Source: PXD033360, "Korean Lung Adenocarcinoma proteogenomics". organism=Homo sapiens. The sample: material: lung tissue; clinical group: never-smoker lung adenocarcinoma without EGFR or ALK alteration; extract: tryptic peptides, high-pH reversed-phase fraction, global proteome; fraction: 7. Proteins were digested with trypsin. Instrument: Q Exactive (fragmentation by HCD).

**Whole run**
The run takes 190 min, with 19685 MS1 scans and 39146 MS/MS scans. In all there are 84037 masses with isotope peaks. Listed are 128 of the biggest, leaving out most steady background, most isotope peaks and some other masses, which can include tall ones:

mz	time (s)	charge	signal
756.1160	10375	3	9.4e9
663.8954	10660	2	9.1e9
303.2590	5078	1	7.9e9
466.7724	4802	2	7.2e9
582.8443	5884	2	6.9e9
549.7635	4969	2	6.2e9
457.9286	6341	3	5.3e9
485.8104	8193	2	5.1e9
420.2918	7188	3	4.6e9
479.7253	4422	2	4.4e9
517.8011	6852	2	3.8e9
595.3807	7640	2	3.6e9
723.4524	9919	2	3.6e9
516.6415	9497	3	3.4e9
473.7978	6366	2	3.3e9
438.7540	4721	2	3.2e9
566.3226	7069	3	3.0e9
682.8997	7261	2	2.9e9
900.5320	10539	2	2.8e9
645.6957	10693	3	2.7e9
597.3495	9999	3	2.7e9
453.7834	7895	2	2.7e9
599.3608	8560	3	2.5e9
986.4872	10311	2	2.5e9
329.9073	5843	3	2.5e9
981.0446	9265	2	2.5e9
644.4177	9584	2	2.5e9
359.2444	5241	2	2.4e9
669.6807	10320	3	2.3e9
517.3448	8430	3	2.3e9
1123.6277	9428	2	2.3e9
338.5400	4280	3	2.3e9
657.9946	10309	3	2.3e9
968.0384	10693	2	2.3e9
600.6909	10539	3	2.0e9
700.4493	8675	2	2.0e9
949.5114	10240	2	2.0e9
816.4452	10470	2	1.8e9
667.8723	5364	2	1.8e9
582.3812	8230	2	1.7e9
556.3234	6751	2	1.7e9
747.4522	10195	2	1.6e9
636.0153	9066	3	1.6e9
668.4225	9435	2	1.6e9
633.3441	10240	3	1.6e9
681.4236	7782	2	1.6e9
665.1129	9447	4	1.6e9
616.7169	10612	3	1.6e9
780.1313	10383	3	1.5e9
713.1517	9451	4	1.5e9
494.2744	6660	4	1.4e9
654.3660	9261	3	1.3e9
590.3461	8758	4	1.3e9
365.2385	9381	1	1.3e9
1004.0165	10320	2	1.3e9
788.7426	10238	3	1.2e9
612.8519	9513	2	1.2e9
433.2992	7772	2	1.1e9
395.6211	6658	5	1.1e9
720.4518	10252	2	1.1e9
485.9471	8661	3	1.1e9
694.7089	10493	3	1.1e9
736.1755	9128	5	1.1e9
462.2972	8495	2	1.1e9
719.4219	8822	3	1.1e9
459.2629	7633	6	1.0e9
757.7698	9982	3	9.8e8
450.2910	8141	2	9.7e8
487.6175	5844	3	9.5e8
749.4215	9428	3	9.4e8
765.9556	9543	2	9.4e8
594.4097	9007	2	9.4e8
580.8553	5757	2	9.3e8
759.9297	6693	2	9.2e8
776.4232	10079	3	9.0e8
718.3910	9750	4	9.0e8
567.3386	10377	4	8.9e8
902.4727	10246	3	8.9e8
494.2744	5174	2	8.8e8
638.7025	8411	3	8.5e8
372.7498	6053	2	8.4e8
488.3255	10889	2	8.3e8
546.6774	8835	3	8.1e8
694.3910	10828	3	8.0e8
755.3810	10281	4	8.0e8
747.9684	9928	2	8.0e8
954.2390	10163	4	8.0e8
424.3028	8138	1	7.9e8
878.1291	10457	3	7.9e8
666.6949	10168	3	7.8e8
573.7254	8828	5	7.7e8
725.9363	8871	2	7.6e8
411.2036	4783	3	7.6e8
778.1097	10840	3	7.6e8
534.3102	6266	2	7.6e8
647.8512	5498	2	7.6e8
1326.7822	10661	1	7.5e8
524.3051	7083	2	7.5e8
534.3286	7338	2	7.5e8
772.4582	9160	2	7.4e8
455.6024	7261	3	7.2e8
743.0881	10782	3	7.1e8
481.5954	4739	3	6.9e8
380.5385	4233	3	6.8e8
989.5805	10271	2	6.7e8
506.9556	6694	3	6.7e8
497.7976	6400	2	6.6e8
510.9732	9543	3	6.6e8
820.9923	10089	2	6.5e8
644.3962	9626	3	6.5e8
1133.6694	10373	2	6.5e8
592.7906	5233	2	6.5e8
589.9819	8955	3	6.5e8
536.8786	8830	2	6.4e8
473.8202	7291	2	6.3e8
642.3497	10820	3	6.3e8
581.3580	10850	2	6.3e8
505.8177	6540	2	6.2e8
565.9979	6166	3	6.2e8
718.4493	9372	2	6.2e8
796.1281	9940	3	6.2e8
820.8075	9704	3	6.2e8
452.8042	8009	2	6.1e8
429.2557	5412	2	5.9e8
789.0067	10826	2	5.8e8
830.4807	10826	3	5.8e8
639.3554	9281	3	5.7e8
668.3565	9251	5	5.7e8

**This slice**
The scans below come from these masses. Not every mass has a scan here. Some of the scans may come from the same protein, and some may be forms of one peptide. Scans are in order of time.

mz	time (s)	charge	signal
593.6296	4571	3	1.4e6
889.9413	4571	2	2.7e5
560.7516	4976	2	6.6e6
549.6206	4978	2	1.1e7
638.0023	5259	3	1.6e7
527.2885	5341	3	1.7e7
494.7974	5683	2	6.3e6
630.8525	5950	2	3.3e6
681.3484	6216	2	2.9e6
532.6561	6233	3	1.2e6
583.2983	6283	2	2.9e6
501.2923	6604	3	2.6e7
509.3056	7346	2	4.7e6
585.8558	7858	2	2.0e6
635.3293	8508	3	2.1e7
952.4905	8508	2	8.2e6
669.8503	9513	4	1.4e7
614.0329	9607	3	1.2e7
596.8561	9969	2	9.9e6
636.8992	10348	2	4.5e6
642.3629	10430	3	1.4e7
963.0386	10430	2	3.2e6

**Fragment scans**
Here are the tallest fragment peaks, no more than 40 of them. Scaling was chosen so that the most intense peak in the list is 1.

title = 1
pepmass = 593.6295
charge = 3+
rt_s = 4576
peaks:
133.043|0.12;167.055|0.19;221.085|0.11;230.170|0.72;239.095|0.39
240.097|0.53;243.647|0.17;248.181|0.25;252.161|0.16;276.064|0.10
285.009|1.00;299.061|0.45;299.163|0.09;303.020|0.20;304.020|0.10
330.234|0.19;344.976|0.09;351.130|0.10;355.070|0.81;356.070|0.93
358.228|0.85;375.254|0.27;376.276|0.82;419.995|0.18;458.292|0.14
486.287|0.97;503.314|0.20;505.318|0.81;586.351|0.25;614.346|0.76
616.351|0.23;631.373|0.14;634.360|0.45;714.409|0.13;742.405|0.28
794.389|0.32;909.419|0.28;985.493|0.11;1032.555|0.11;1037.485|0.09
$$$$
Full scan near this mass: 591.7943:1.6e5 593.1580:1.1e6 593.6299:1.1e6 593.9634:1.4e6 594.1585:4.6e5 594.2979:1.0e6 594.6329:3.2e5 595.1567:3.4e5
Sequences that fit: {"(tmt)-QQQQQDC(cam)EEK(tmt)": "99%"}
Peak labels: b(2) at 486.287 | b(1) at 358.228 | y(1) at 376.276 | y(2) at 505.318 | b(3) at 614.346 | tag ion at 230.170 | y(3) at 634.360 | y(4) at 794.389 | y(5) at 909.419 | b(4) at 742.405 | a(3) at 586.351 | y(3)-H2O at 616.351 | a(1) at 330.234 | a(2) at 458.292 | a(4) at 714.409 | immonium C(cam) at 133.043 | b(6) at 985.493 | internal-DC(cam) at 276.064 | y(6) at 1037.485

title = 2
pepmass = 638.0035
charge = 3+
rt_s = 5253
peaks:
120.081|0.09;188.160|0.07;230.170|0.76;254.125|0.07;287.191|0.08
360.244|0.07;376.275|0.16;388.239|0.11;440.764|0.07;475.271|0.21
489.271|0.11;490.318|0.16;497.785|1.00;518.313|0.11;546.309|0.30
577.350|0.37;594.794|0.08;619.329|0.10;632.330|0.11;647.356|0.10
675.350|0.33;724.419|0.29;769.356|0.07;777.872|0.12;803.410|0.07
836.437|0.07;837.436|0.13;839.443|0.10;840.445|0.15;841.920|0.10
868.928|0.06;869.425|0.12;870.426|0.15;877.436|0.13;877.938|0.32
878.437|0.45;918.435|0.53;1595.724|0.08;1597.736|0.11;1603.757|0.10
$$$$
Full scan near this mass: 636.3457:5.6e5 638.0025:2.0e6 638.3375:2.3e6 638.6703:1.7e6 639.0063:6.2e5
Sequences that fit: {"(tmt)-GTSAEQDNRFSNK(tmt)": "99%"}
Peak labels: y(6)^2+ at 497.785 | tag ion at 230.170 | b(7) at 918.435 | y(3) at 577.350 | b(5) at 675.350 | b(4) at 546.309 | y(4) at 724.419 | b(3) at 475.271 | y(1) at 376.275 | y(2) at 490.318 | precursor-NH3^3+ at 632.330 | y(6)-NH3^2+ at 489.271 | a(4) at 518.313 | b(2) at 388.239 | y(8)^2+ at 619.329 | a(5) at 647.356 | immonium F at 120.081 | b(9)^2+ at 594.794 | b(1) at 287.191 | b(6) at 803.410 | a(2) at 360.244 | y(5)^2+ at 440.764

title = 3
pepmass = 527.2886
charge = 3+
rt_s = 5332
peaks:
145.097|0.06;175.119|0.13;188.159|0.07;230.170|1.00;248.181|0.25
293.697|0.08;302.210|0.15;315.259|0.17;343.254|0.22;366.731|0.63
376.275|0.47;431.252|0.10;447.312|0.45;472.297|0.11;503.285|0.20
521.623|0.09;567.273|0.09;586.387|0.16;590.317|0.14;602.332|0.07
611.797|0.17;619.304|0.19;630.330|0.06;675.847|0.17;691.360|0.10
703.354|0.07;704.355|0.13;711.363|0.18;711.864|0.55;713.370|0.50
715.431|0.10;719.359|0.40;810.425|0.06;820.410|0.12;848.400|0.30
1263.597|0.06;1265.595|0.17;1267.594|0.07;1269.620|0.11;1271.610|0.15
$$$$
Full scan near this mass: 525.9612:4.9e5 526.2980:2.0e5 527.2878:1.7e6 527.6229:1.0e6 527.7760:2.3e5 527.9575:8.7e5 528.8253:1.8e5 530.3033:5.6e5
Sequences that fit: {"(tmt)-IC(cam)SEEERAK(tmt)": "99%"}
Peak labels: tag ion at 230.170 | y(4)^2+ at 366.731 | y(1) at 376.275 | y(2) at 447.312 | b(4) at 719.359 | b(5) at 848.400 | b(1) at 343.254 | b(2) at 503.285 | y(8)^2+ at 619.304 | a(1) at 315.259 | y(3)-NH3 at 586.387 | y(3)^2+ at 302.210 | b(3) at 590.317 | a(5) at 820.410 | y(5)^2+ at 431.252 | y(4)-NH3 at 715.431 | a(4) at 691.360 | b(7)^2+ at 567.273 | y(3)-NH3^2+ at 293.697

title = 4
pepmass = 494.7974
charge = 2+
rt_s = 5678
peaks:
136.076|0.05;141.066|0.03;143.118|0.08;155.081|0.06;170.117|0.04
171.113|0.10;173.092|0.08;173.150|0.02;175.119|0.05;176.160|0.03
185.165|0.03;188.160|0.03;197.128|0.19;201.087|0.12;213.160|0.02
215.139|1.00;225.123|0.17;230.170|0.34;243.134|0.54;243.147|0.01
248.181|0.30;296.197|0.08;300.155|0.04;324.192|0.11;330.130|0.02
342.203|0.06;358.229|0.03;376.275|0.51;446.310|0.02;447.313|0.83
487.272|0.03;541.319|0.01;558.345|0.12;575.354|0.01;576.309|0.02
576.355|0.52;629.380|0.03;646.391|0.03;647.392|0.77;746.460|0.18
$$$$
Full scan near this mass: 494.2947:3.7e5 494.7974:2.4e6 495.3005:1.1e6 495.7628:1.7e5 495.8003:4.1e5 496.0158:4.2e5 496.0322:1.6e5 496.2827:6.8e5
Sequences that fit: {"ELVAEAK(tmt)": "99%"}
Peak labels: a(2) at 215.139 | y(2) at 447.313 | y(4) at 647.392 | b(2) at 243.134 | y(3) at 576.355 | y(1) at 376.275 | tag ion at 230.170 | y(5) at 746.460 | b(2)-H2O at 225.123 | internal-AE at 201.087 | y(3)-H2O at 558.345 | b(3)-H2O at 324.192 | internal-VA at 171.113 | internal-VA-CO at 143.118 | internal-AE-CO at 173.092 | b(3) at 342.203 | internal-VAE at 300.155 | internal-LV-CO at 185.165 | y(4)-H2O at 629.380 | internal-LV at 213.160

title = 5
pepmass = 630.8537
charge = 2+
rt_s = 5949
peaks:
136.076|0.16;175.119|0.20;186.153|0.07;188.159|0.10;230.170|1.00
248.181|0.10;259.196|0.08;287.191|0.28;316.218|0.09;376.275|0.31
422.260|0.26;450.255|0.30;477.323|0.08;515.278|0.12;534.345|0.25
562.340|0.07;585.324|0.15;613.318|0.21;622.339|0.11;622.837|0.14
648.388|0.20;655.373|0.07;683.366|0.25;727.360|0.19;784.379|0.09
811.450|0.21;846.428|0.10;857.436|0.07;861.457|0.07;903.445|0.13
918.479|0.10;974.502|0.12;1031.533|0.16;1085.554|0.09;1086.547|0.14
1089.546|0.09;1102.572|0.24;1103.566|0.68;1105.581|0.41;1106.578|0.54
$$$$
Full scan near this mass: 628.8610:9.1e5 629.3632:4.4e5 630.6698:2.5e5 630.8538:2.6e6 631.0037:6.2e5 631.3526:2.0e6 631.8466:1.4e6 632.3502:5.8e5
Sequences that fit: {"(tmt)-GYYNGTK(tmt)": "99%"}
Peak labels: tag ion at 230.170 | y(1) at 376.275 | b(2) at 450.255 | b(1) at 287.191 | a(2) at 422.260 | y(3) at 534.345 | b(3) at 613.318 | y(5) at 811.450 | y(4) at 648.388 | b(4) at 727.360 | immonium Y at 136.076 | a(3) at 585.324 | precursor-NH3^2+ isotope at 622.837 | precursor-NH3^2+ at 622.339 | b(5) at 784.379 | y(2) at 477.323 | a(1) at 259.196
Probable second peptide in the scan: (tmt)-NGGGPAYQLR/2 at m/z 631.34, with y(1) at 175.119 | b(4) at 515.278 | b(6) at 683.366 | b(7) at 846.428 | y(8) at 861.457 | y(9) at 918.479

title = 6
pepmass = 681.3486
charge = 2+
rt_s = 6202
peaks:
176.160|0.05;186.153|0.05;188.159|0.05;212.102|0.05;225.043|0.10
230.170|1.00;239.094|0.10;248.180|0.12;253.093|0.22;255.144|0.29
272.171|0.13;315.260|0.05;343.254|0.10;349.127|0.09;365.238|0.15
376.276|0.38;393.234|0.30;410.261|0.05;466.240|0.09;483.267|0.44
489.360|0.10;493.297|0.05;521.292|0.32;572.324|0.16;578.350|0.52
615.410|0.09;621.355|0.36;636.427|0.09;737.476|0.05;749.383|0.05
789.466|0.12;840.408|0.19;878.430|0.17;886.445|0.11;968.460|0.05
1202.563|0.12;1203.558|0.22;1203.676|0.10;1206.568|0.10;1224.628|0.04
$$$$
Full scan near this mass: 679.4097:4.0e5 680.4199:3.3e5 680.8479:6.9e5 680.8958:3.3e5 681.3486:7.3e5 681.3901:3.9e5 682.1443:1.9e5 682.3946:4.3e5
Sequences that fit: unidentified

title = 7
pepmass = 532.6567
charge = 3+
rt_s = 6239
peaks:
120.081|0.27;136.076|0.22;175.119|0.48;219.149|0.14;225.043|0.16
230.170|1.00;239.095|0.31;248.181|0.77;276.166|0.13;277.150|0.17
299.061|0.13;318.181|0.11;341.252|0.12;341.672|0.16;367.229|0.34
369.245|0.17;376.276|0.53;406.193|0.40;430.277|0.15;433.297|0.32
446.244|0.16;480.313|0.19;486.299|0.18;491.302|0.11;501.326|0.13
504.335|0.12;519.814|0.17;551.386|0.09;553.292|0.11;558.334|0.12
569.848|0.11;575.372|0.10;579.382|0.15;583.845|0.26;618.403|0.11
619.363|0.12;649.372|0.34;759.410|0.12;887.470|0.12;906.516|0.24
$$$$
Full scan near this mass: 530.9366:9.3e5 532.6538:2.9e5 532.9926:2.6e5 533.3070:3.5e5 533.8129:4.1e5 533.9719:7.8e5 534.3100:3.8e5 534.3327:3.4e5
Sequences that fit: {"(tmt)-RPLLGASNQALAR": "99%"}
Peak labels: tag ion at 230.170 | y(1) at 175.119 | b(9)^2+ at 583.845 | b(8)^2+ at 519.814 | b(3)-NH3 at 579.382 | y(4) at 430.277 | b(10)^2+ at 619.363 | y(9) at 887.470 | y(5) at 558.334 | y(7) at 759.410

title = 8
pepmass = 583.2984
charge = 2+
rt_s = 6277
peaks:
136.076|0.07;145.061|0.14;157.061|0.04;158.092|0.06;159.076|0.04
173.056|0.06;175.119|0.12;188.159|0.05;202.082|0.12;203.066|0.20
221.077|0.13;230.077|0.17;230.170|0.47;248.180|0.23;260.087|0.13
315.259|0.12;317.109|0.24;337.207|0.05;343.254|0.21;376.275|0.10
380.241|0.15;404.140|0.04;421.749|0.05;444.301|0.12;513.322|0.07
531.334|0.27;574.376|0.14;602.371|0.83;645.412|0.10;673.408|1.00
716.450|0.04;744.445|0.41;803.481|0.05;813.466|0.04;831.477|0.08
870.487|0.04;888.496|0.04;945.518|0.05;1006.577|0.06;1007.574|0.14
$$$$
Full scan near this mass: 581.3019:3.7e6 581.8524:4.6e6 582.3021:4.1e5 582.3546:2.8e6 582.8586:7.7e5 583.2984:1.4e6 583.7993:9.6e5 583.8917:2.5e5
Sequences that fit: {"(tmt)-ITSAAASGGDS": "99%"}
Peak labels: b(5) at 673.408 | b(4) at 602.371 | tag ion at 230.170 | b(6) at 744.445 | b(3) at 531.334 | y(4)-H2O at 317.109 | b(1) at 343.254 | y(2)-H2O at 203.066 | internal-GGD at 230.077 | internal-SG at 145.061 | a(4) at 574.376 | y(2) at 221.077 | y(3)-H2O at 260.087 | b(2) at 444.301 | internal-SGG at 202.082 | a(1) at 315.259 | a(5) at 645.412 | b(7) at 831.477 | b(3)-H2O at 513.322 | internal-GD at 173.056 | a(7) at 803.481 | b(9) at 945.518 | internal-SA at 159.076 | a(6) at 716.450 | b(7)-H2O at 813.466 | b(8) at 888.496 | y(5)-H2O at 404.140 | b(8)-H2O at 870.487

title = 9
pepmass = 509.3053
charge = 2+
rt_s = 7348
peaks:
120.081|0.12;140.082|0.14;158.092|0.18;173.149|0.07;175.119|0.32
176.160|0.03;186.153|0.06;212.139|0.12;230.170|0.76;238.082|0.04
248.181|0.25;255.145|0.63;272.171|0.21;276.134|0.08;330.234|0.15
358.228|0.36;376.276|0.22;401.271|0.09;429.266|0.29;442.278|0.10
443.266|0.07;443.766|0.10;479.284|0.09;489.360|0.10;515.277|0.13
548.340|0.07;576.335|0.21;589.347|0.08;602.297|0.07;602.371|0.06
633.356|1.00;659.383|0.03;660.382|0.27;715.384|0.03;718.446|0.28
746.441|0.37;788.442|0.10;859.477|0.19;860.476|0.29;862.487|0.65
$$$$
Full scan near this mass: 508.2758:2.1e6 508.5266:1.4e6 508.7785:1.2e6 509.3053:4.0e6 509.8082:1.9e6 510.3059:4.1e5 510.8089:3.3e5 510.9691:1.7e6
Sequences that fit: {"(tmt)-QAFGLPR": "99%"}
Peak labels: b(4) at 633.356 | tag ion at 230.170 | y(2)-NH3 at 255.145 | b(5) at 746.441 | b(1) at 358.228 | y(1) at 175.119 | b(2) at 429.266 | a(5) at 718.446 | y(6) at 660.382 | y(2) at 272.171 | b(3) at 576.335 | y(1)-NH3 at 158.092 | a(1) at 330.234 | immonium F at 120.081 | y(4) at 442.278 | a(2) at 401.271 | y(5) at 589.347 | internal-AFG at 276.134 | a(3) at 548.340

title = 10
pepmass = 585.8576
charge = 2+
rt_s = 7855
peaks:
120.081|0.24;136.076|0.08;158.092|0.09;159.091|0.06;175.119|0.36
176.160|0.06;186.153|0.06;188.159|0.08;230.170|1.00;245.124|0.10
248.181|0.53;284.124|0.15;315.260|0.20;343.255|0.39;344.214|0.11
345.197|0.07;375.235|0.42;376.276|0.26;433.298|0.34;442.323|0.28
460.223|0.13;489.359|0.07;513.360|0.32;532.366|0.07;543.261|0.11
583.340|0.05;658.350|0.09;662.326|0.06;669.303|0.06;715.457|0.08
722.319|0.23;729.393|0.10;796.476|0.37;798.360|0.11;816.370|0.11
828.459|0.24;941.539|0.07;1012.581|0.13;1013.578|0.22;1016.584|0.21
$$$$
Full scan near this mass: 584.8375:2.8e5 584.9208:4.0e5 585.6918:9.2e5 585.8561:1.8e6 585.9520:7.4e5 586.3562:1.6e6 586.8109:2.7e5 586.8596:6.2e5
Sequences that fit: {"(tmt)-LVAPADLSR": "98%"}
Peak labels: tag ion at 230.170 | y(3) at 375.235 | b(1) at 343.255 | b(6) at 796.476 | y(1) at 175.119 | b(3) at 513.360 | b(2) at 442.323 | y(8) at 828.459 | a(1) at 315.260 | internal-PAD at 284.124 | y(2)-NH3 at 245.124 | y(7) at 729.393 | y(1)-NH3 at 158.092 | y(6) at 658.350

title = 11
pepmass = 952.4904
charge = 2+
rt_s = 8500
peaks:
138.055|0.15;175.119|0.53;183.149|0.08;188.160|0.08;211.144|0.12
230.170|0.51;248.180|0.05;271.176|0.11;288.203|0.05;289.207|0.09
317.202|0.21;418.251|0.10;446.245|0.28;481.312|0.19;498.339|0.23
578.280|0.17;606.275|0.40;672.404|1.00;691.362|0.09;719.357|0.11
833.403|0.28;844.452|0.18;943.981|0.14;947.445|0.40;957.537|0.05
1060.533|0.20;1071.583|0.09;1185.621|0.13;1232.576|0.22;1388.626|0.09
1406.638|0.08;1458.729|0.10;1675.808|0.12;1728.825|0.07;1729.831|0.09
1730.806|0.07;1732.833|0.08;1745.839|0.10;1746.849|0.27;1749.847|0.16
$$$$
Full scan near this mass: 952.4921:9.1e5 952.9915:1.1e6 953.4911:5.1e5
Sequences that fit: {"(tmt)-SEC(cam)LNNIGDSSPLIR": "99%"}
Peak labels: y(6) at 672.404 | y(1) at 175.119 | tag ion at 230.170 | b(3) at 606.275 | b(6) at 947.445 | b(2) at 446.245 | b(5) at 833.403 | y(4) at 498.339 | b(9) at 1232.576 | b(1) at 317.202 | b(7) at 1060.533 | y(4)-NH3 at 481.312 | y(8) at 844.452 | a(3) at 578.280 | precursor-NH3^2+ at 943.981 | y(11) at 1185.621 | internal-PL at 211.144 | y(2)-NH3 at 271.176 | b(4) at 719.357 | a(2) at 418.251 | y(13) at 1458.729 | y(10) at 1071.583 | a(1) at 289.207 | b(11)-H2O at 1388.626 | a(4) at 691.362 | b(11) at 1406.638 | internal-PL-CO at 183.149 | y(9) at 957.537 | y(2) at 288.203

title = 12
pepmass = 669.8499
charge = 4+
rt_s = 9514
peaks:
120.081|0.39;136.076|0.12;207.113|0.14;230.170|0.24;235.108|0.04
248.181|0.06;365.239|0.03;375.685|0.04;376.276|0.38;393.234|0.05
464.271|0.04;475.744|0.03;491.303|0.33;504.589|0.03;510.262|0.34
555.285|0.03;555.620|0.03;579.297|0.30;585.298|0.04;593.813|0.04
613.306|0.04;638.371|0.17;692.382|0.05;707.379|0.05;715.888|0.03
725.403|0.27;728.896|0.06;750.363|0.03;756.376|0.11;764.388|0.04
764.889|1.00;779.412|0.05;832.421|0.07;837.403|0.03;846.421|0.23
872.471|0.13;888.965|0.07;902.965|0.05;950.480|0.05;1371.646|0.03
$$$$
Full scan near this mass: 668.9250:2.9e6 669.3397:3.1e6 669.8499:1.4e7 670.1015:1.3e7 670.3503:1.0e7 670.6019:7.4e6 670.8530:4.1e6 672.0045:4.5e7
Sequences that fit: {"(tmt)-YADLSHNRLNDYIFSFDK(tmt)": "99%"}
Peak labels: b(11)^2+ at 764.889 | immonium F at 120.081 | y(1) at 376.276 | b(11)^3+ at 510.262 | y(2) at 491.303 | b(3) at 579.297 | y(4) at 725.403 | tag ion at 230.170 | b(12)^2+ at 846.421 | y(3) at 638.371 | internal-FS-CO at 207.113 | y(5) at 872.471 | immonium Y at 136.076 | b(11)-NH3^2+ at 756.376 | b(10)^2+ at 707.379 | b(5) at 779.412 | b(1) at 393.234 | b(13)^2+ at 902.965 | b(4) at 692.382 | internal-FS at 235.108 | b(2) at 464.271 | b(8)-NH3^2+ at 585.298 | b(8)^2+ at 593.813 | a(1) at 365.239

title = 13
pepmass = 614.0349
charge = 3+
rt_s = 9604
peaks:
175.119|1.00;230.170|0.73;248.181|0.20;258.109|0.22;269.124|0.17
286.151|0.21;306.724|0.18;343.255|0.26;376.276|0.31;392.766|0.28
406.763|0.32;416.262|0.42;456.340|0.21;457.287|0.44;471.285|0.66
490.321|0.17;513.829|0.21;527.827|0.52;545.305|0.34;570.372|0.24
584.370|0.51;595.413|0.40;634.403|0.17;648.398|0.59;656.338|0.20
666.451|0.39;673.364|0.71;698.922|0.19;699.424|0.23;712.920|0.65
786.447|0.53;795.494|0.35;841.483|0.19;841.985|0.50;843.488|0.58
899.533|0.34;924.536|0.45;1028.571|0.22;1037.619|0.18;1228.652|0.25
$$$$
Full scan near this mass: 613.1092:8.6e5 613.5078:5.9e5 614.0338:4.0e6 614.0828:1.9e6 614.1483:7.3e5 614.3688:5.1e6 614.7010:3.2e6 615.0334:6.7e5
Sequences that fit: {"(tmt)-LLRAEELIQEIQR": "99%"}
Peak labels: y(1) at 175.119 | tag ion at 230.170 | y(5) at 673.364 | b(6)^2+ at 471.285 | b(10)^2+ at 712.920 | b(9)^2+ at 648.398 | y(6) at 786.447 | b(7)^2+ at 527.827 | b(8)^2+ at 584.370 | b(6)-NH3 at 924.536 | y(3) at 416.262 | b(3)-NH3 at 595.413 | b(4)-NH3 at 666.451 | b(5)-NH3 at 795.494 | y(4) at 545.305 | y(7) at 899.533 | b(5)^2+ at 406.763 | b(1) at 343.255 | y(10) at 1228.652 | y(8) at 1028.571 | internal-QE at 258.109 | y(2)-NH3 at 286.151 | b(2) at 456.340 | y(5)-NH3 at 656.338 | b(3)^2+ at 306.724 | b(7)-NH3 at 1037.619

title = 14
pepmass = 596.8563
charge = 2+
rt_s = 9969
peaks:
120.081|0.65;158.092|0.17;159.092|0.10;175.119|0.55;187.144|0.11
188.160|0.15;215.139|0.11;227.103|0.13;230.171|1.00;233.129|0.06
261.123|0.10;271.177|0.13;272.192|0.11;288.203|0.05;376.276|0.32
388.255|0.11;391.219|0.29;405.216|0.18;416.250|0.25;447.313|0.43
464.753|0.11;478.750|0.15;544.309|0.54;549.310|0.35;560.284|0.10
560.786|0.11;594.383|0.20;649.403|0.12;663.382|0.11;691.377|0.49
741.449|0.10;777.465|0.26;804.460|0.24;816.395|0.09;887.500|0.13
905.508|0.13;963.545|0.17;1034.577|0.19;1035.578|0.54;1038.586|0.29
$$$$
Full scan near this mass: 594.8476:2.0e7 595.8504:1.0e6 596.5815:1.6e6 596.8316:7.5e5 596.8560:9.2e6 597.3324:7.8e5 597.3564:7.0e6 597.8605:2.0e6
Sequences that fit: {"(tmt)-WQFLTLR": "99%"}
Peak labels: tag ion at 230.171 | immonium F at 120.081 | y(1) at 175.119 | b(2) at 544.309 | b(3) at 691.377 | y(6) at 777.465 | b(1) at 416.250 | b(4) at 804.460 | y(1)-NH3 at 158.092 | b(5)-H2O at 887.500 | y(2)-NH3 at 271.177 | b(5) at 905.508 | y(5) at 649.403 | internal-LT at 215.139 | a(1) at 388.255 | a(3) at 663.382 | internal-LT-CO at 187.144 | immonium W at 159.092 | y(2) at 288.203

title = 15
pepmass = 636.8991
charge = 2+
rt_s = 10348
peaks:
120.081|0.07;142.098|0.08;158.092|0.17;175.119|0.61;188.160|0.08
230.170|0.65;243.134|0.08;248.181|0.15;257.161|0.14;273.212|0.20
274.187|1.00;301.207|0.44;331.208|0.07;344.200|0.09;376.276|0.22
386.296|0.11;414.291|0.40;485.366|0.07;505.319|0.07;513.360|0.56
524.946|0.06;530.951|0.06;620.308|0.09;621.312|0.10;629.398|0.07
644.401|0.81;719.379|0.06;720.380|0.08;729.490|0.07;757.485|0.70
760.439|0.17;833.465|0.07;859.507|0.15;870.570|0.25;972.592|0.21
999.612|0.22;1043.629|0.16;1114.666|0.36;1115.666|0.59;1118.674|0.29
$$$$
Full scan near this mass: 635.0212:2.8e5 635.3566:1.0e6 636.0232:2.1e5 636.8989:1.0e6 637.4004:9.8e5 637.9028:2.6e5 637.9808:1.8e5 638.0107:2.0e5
Sequences that fit: {"(tmt)-ALVMLLEVR": "99%"}
Peak labels: y(2) at 274.187 | b(4) at 644.401 | b(5) at 757.485 | tag ion at 230.170 | y(1) at 175.119 | b(3) at 513.360 | b(1) at 301.207 | b(2) at 414.291 | b(6) at 870.570 | b(7) at 999.612 | y(8) at 972.592 | a(1) at 273.212 | y(6) at 760.439 | y(1)-NH3 at 158.092 | y(7) at 859.507 | y(2)-NH3 at 257.161 | a(2) at 386.296 | internal-LVM at 344.200 | internal-LE at 243.134 | a(3) at 485.366 | a(5) at 729.490 | y(5) at 629.398

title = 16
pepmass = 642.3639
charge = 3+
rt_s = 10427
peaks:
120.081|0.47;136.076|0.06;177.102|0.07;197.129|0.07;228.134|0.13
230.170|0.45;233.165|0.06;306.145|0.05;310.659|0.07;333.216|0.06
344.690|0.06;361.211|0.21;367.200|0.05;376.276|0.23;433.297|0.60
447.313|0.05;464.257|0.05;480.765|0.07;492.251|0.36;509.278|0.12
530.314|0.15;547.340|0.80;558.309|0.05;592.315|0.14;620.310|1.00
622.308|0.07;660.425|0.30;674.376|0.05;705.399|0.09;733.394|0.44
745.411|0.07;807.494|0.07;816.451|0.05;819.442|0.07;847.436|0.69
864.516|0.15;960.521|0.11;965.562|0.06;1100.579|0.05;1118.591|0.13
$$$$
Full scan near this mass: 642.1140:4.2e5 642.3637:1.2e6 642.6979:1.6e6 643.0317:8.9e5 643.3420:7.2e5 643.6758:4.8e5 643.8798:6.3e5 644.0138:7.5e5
Sequences that fit: {"(tmt)-MMQINLTGFLNGK(tmt)": "99%"}
Peak labels: b(3) at 620.310 | y(3) at 547.340 | b(5) at 847.436 | y(2) at 433.297 | immonium F at 120.081 | tag ion at 230.170 | b(4) at 733.394 | b(2) at 492.251 | y(4) at 660.425 | y(1) at 376.276 | b(1) at 361.211 | y(3)-NH3 at 530.314 | y(6) at 864.516 | a(3) at 592.315 | internal-IN at 228.134 | b(8) at 1118.591 | b(6) at 960.521 | a(4) at 705.399 | y(5) at 807.494 | a(5) at 819.442 | y(7) at 965.562 | a(1) at 333.216 | b(8)-H2O at 1100.579 | a(2) at 464.257 | internal-TGF at 306.145

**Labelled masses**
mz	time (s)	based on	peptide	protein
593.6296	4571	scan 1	(tmt)-QQQQQDC(cam)EEK(tmt)	RABEP2
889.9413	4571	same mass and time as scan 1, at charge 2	(tmt)-QQQQQDC(cam)EEK(tmt)	RABEP2
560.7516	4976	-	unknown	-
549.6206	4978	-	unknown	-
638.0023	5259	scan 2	(tmt)-GTSAEQDNRFSNK(tmt)	SRRM1
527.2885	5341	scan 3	(tmt)-IC(cam)SEEERAK(tmt)	CHCHD3
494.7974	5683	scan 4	ELVAEAK(tmt)	STK10
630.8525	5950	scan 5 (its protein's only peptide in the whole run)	(tmt)-GYYNGTK(tmt)	PPIL1 (rests on one peptide)
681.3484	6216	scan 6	unknown	-
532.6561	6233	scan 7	(tmt)-RPLLGASNQALAR	EPX
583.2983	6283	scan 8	(tmt)-ITSAAASGGDS	GRAMD4
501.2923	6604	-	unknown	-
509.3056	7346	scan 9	(tmt)-QAFGLPR	HSPB1
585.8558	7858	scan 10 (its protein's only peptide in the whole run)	(tmt)-LVAPADLSR	CIC (rests on one peptide)
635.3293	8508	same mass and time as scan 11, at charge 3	(tmt)-SEC(cam)LNNIGDSSPLIR	TNPO1
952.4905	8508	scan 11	(tmt)-SEC(cam)LNNIGDSSPLIR	TNPO1
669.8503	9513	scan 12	(tmt)-YADLSHNRLNDYIFSFDK(tmt)	RARS1
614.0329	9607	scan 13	(tmt)-LLRAEELIQEIQR	RABEP2
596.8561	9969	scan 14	(tmt)-WQFLTLR	LARS1
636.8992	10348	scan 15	(tmt)-ALVMLLEVR	TNPO1 (or a close relative)
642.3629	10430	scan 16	(tmt)-MMQINLTGFLNGK(tmt)	SRRM1
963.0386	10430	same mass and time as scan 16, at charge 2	(tmt)-MMQINLTGFLNGK(tmt)	SRRM1

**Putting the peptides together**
- Scans 1 and 13: 2 peptides of Rab GTPase-binding effector protein 2 (RABEP2, Q9H5N1). These scans cover residues 109-118 and 170-182 of its 569 residues.
- Scans 2 and 16: 2 peptides of Serine/arginine repetitive matrix protein 1 (SRRM1, Q8IYB3). These scans cover residues 8-20 and 84-96 of its 904 residues.
- Scans 11 and 15: 2 peptides of Transportin-1 (TNPO1, Q92973). These scans cover residues 101-115 and 246-254 of its 898 residues. 1 of the peptides could also come from a close relative.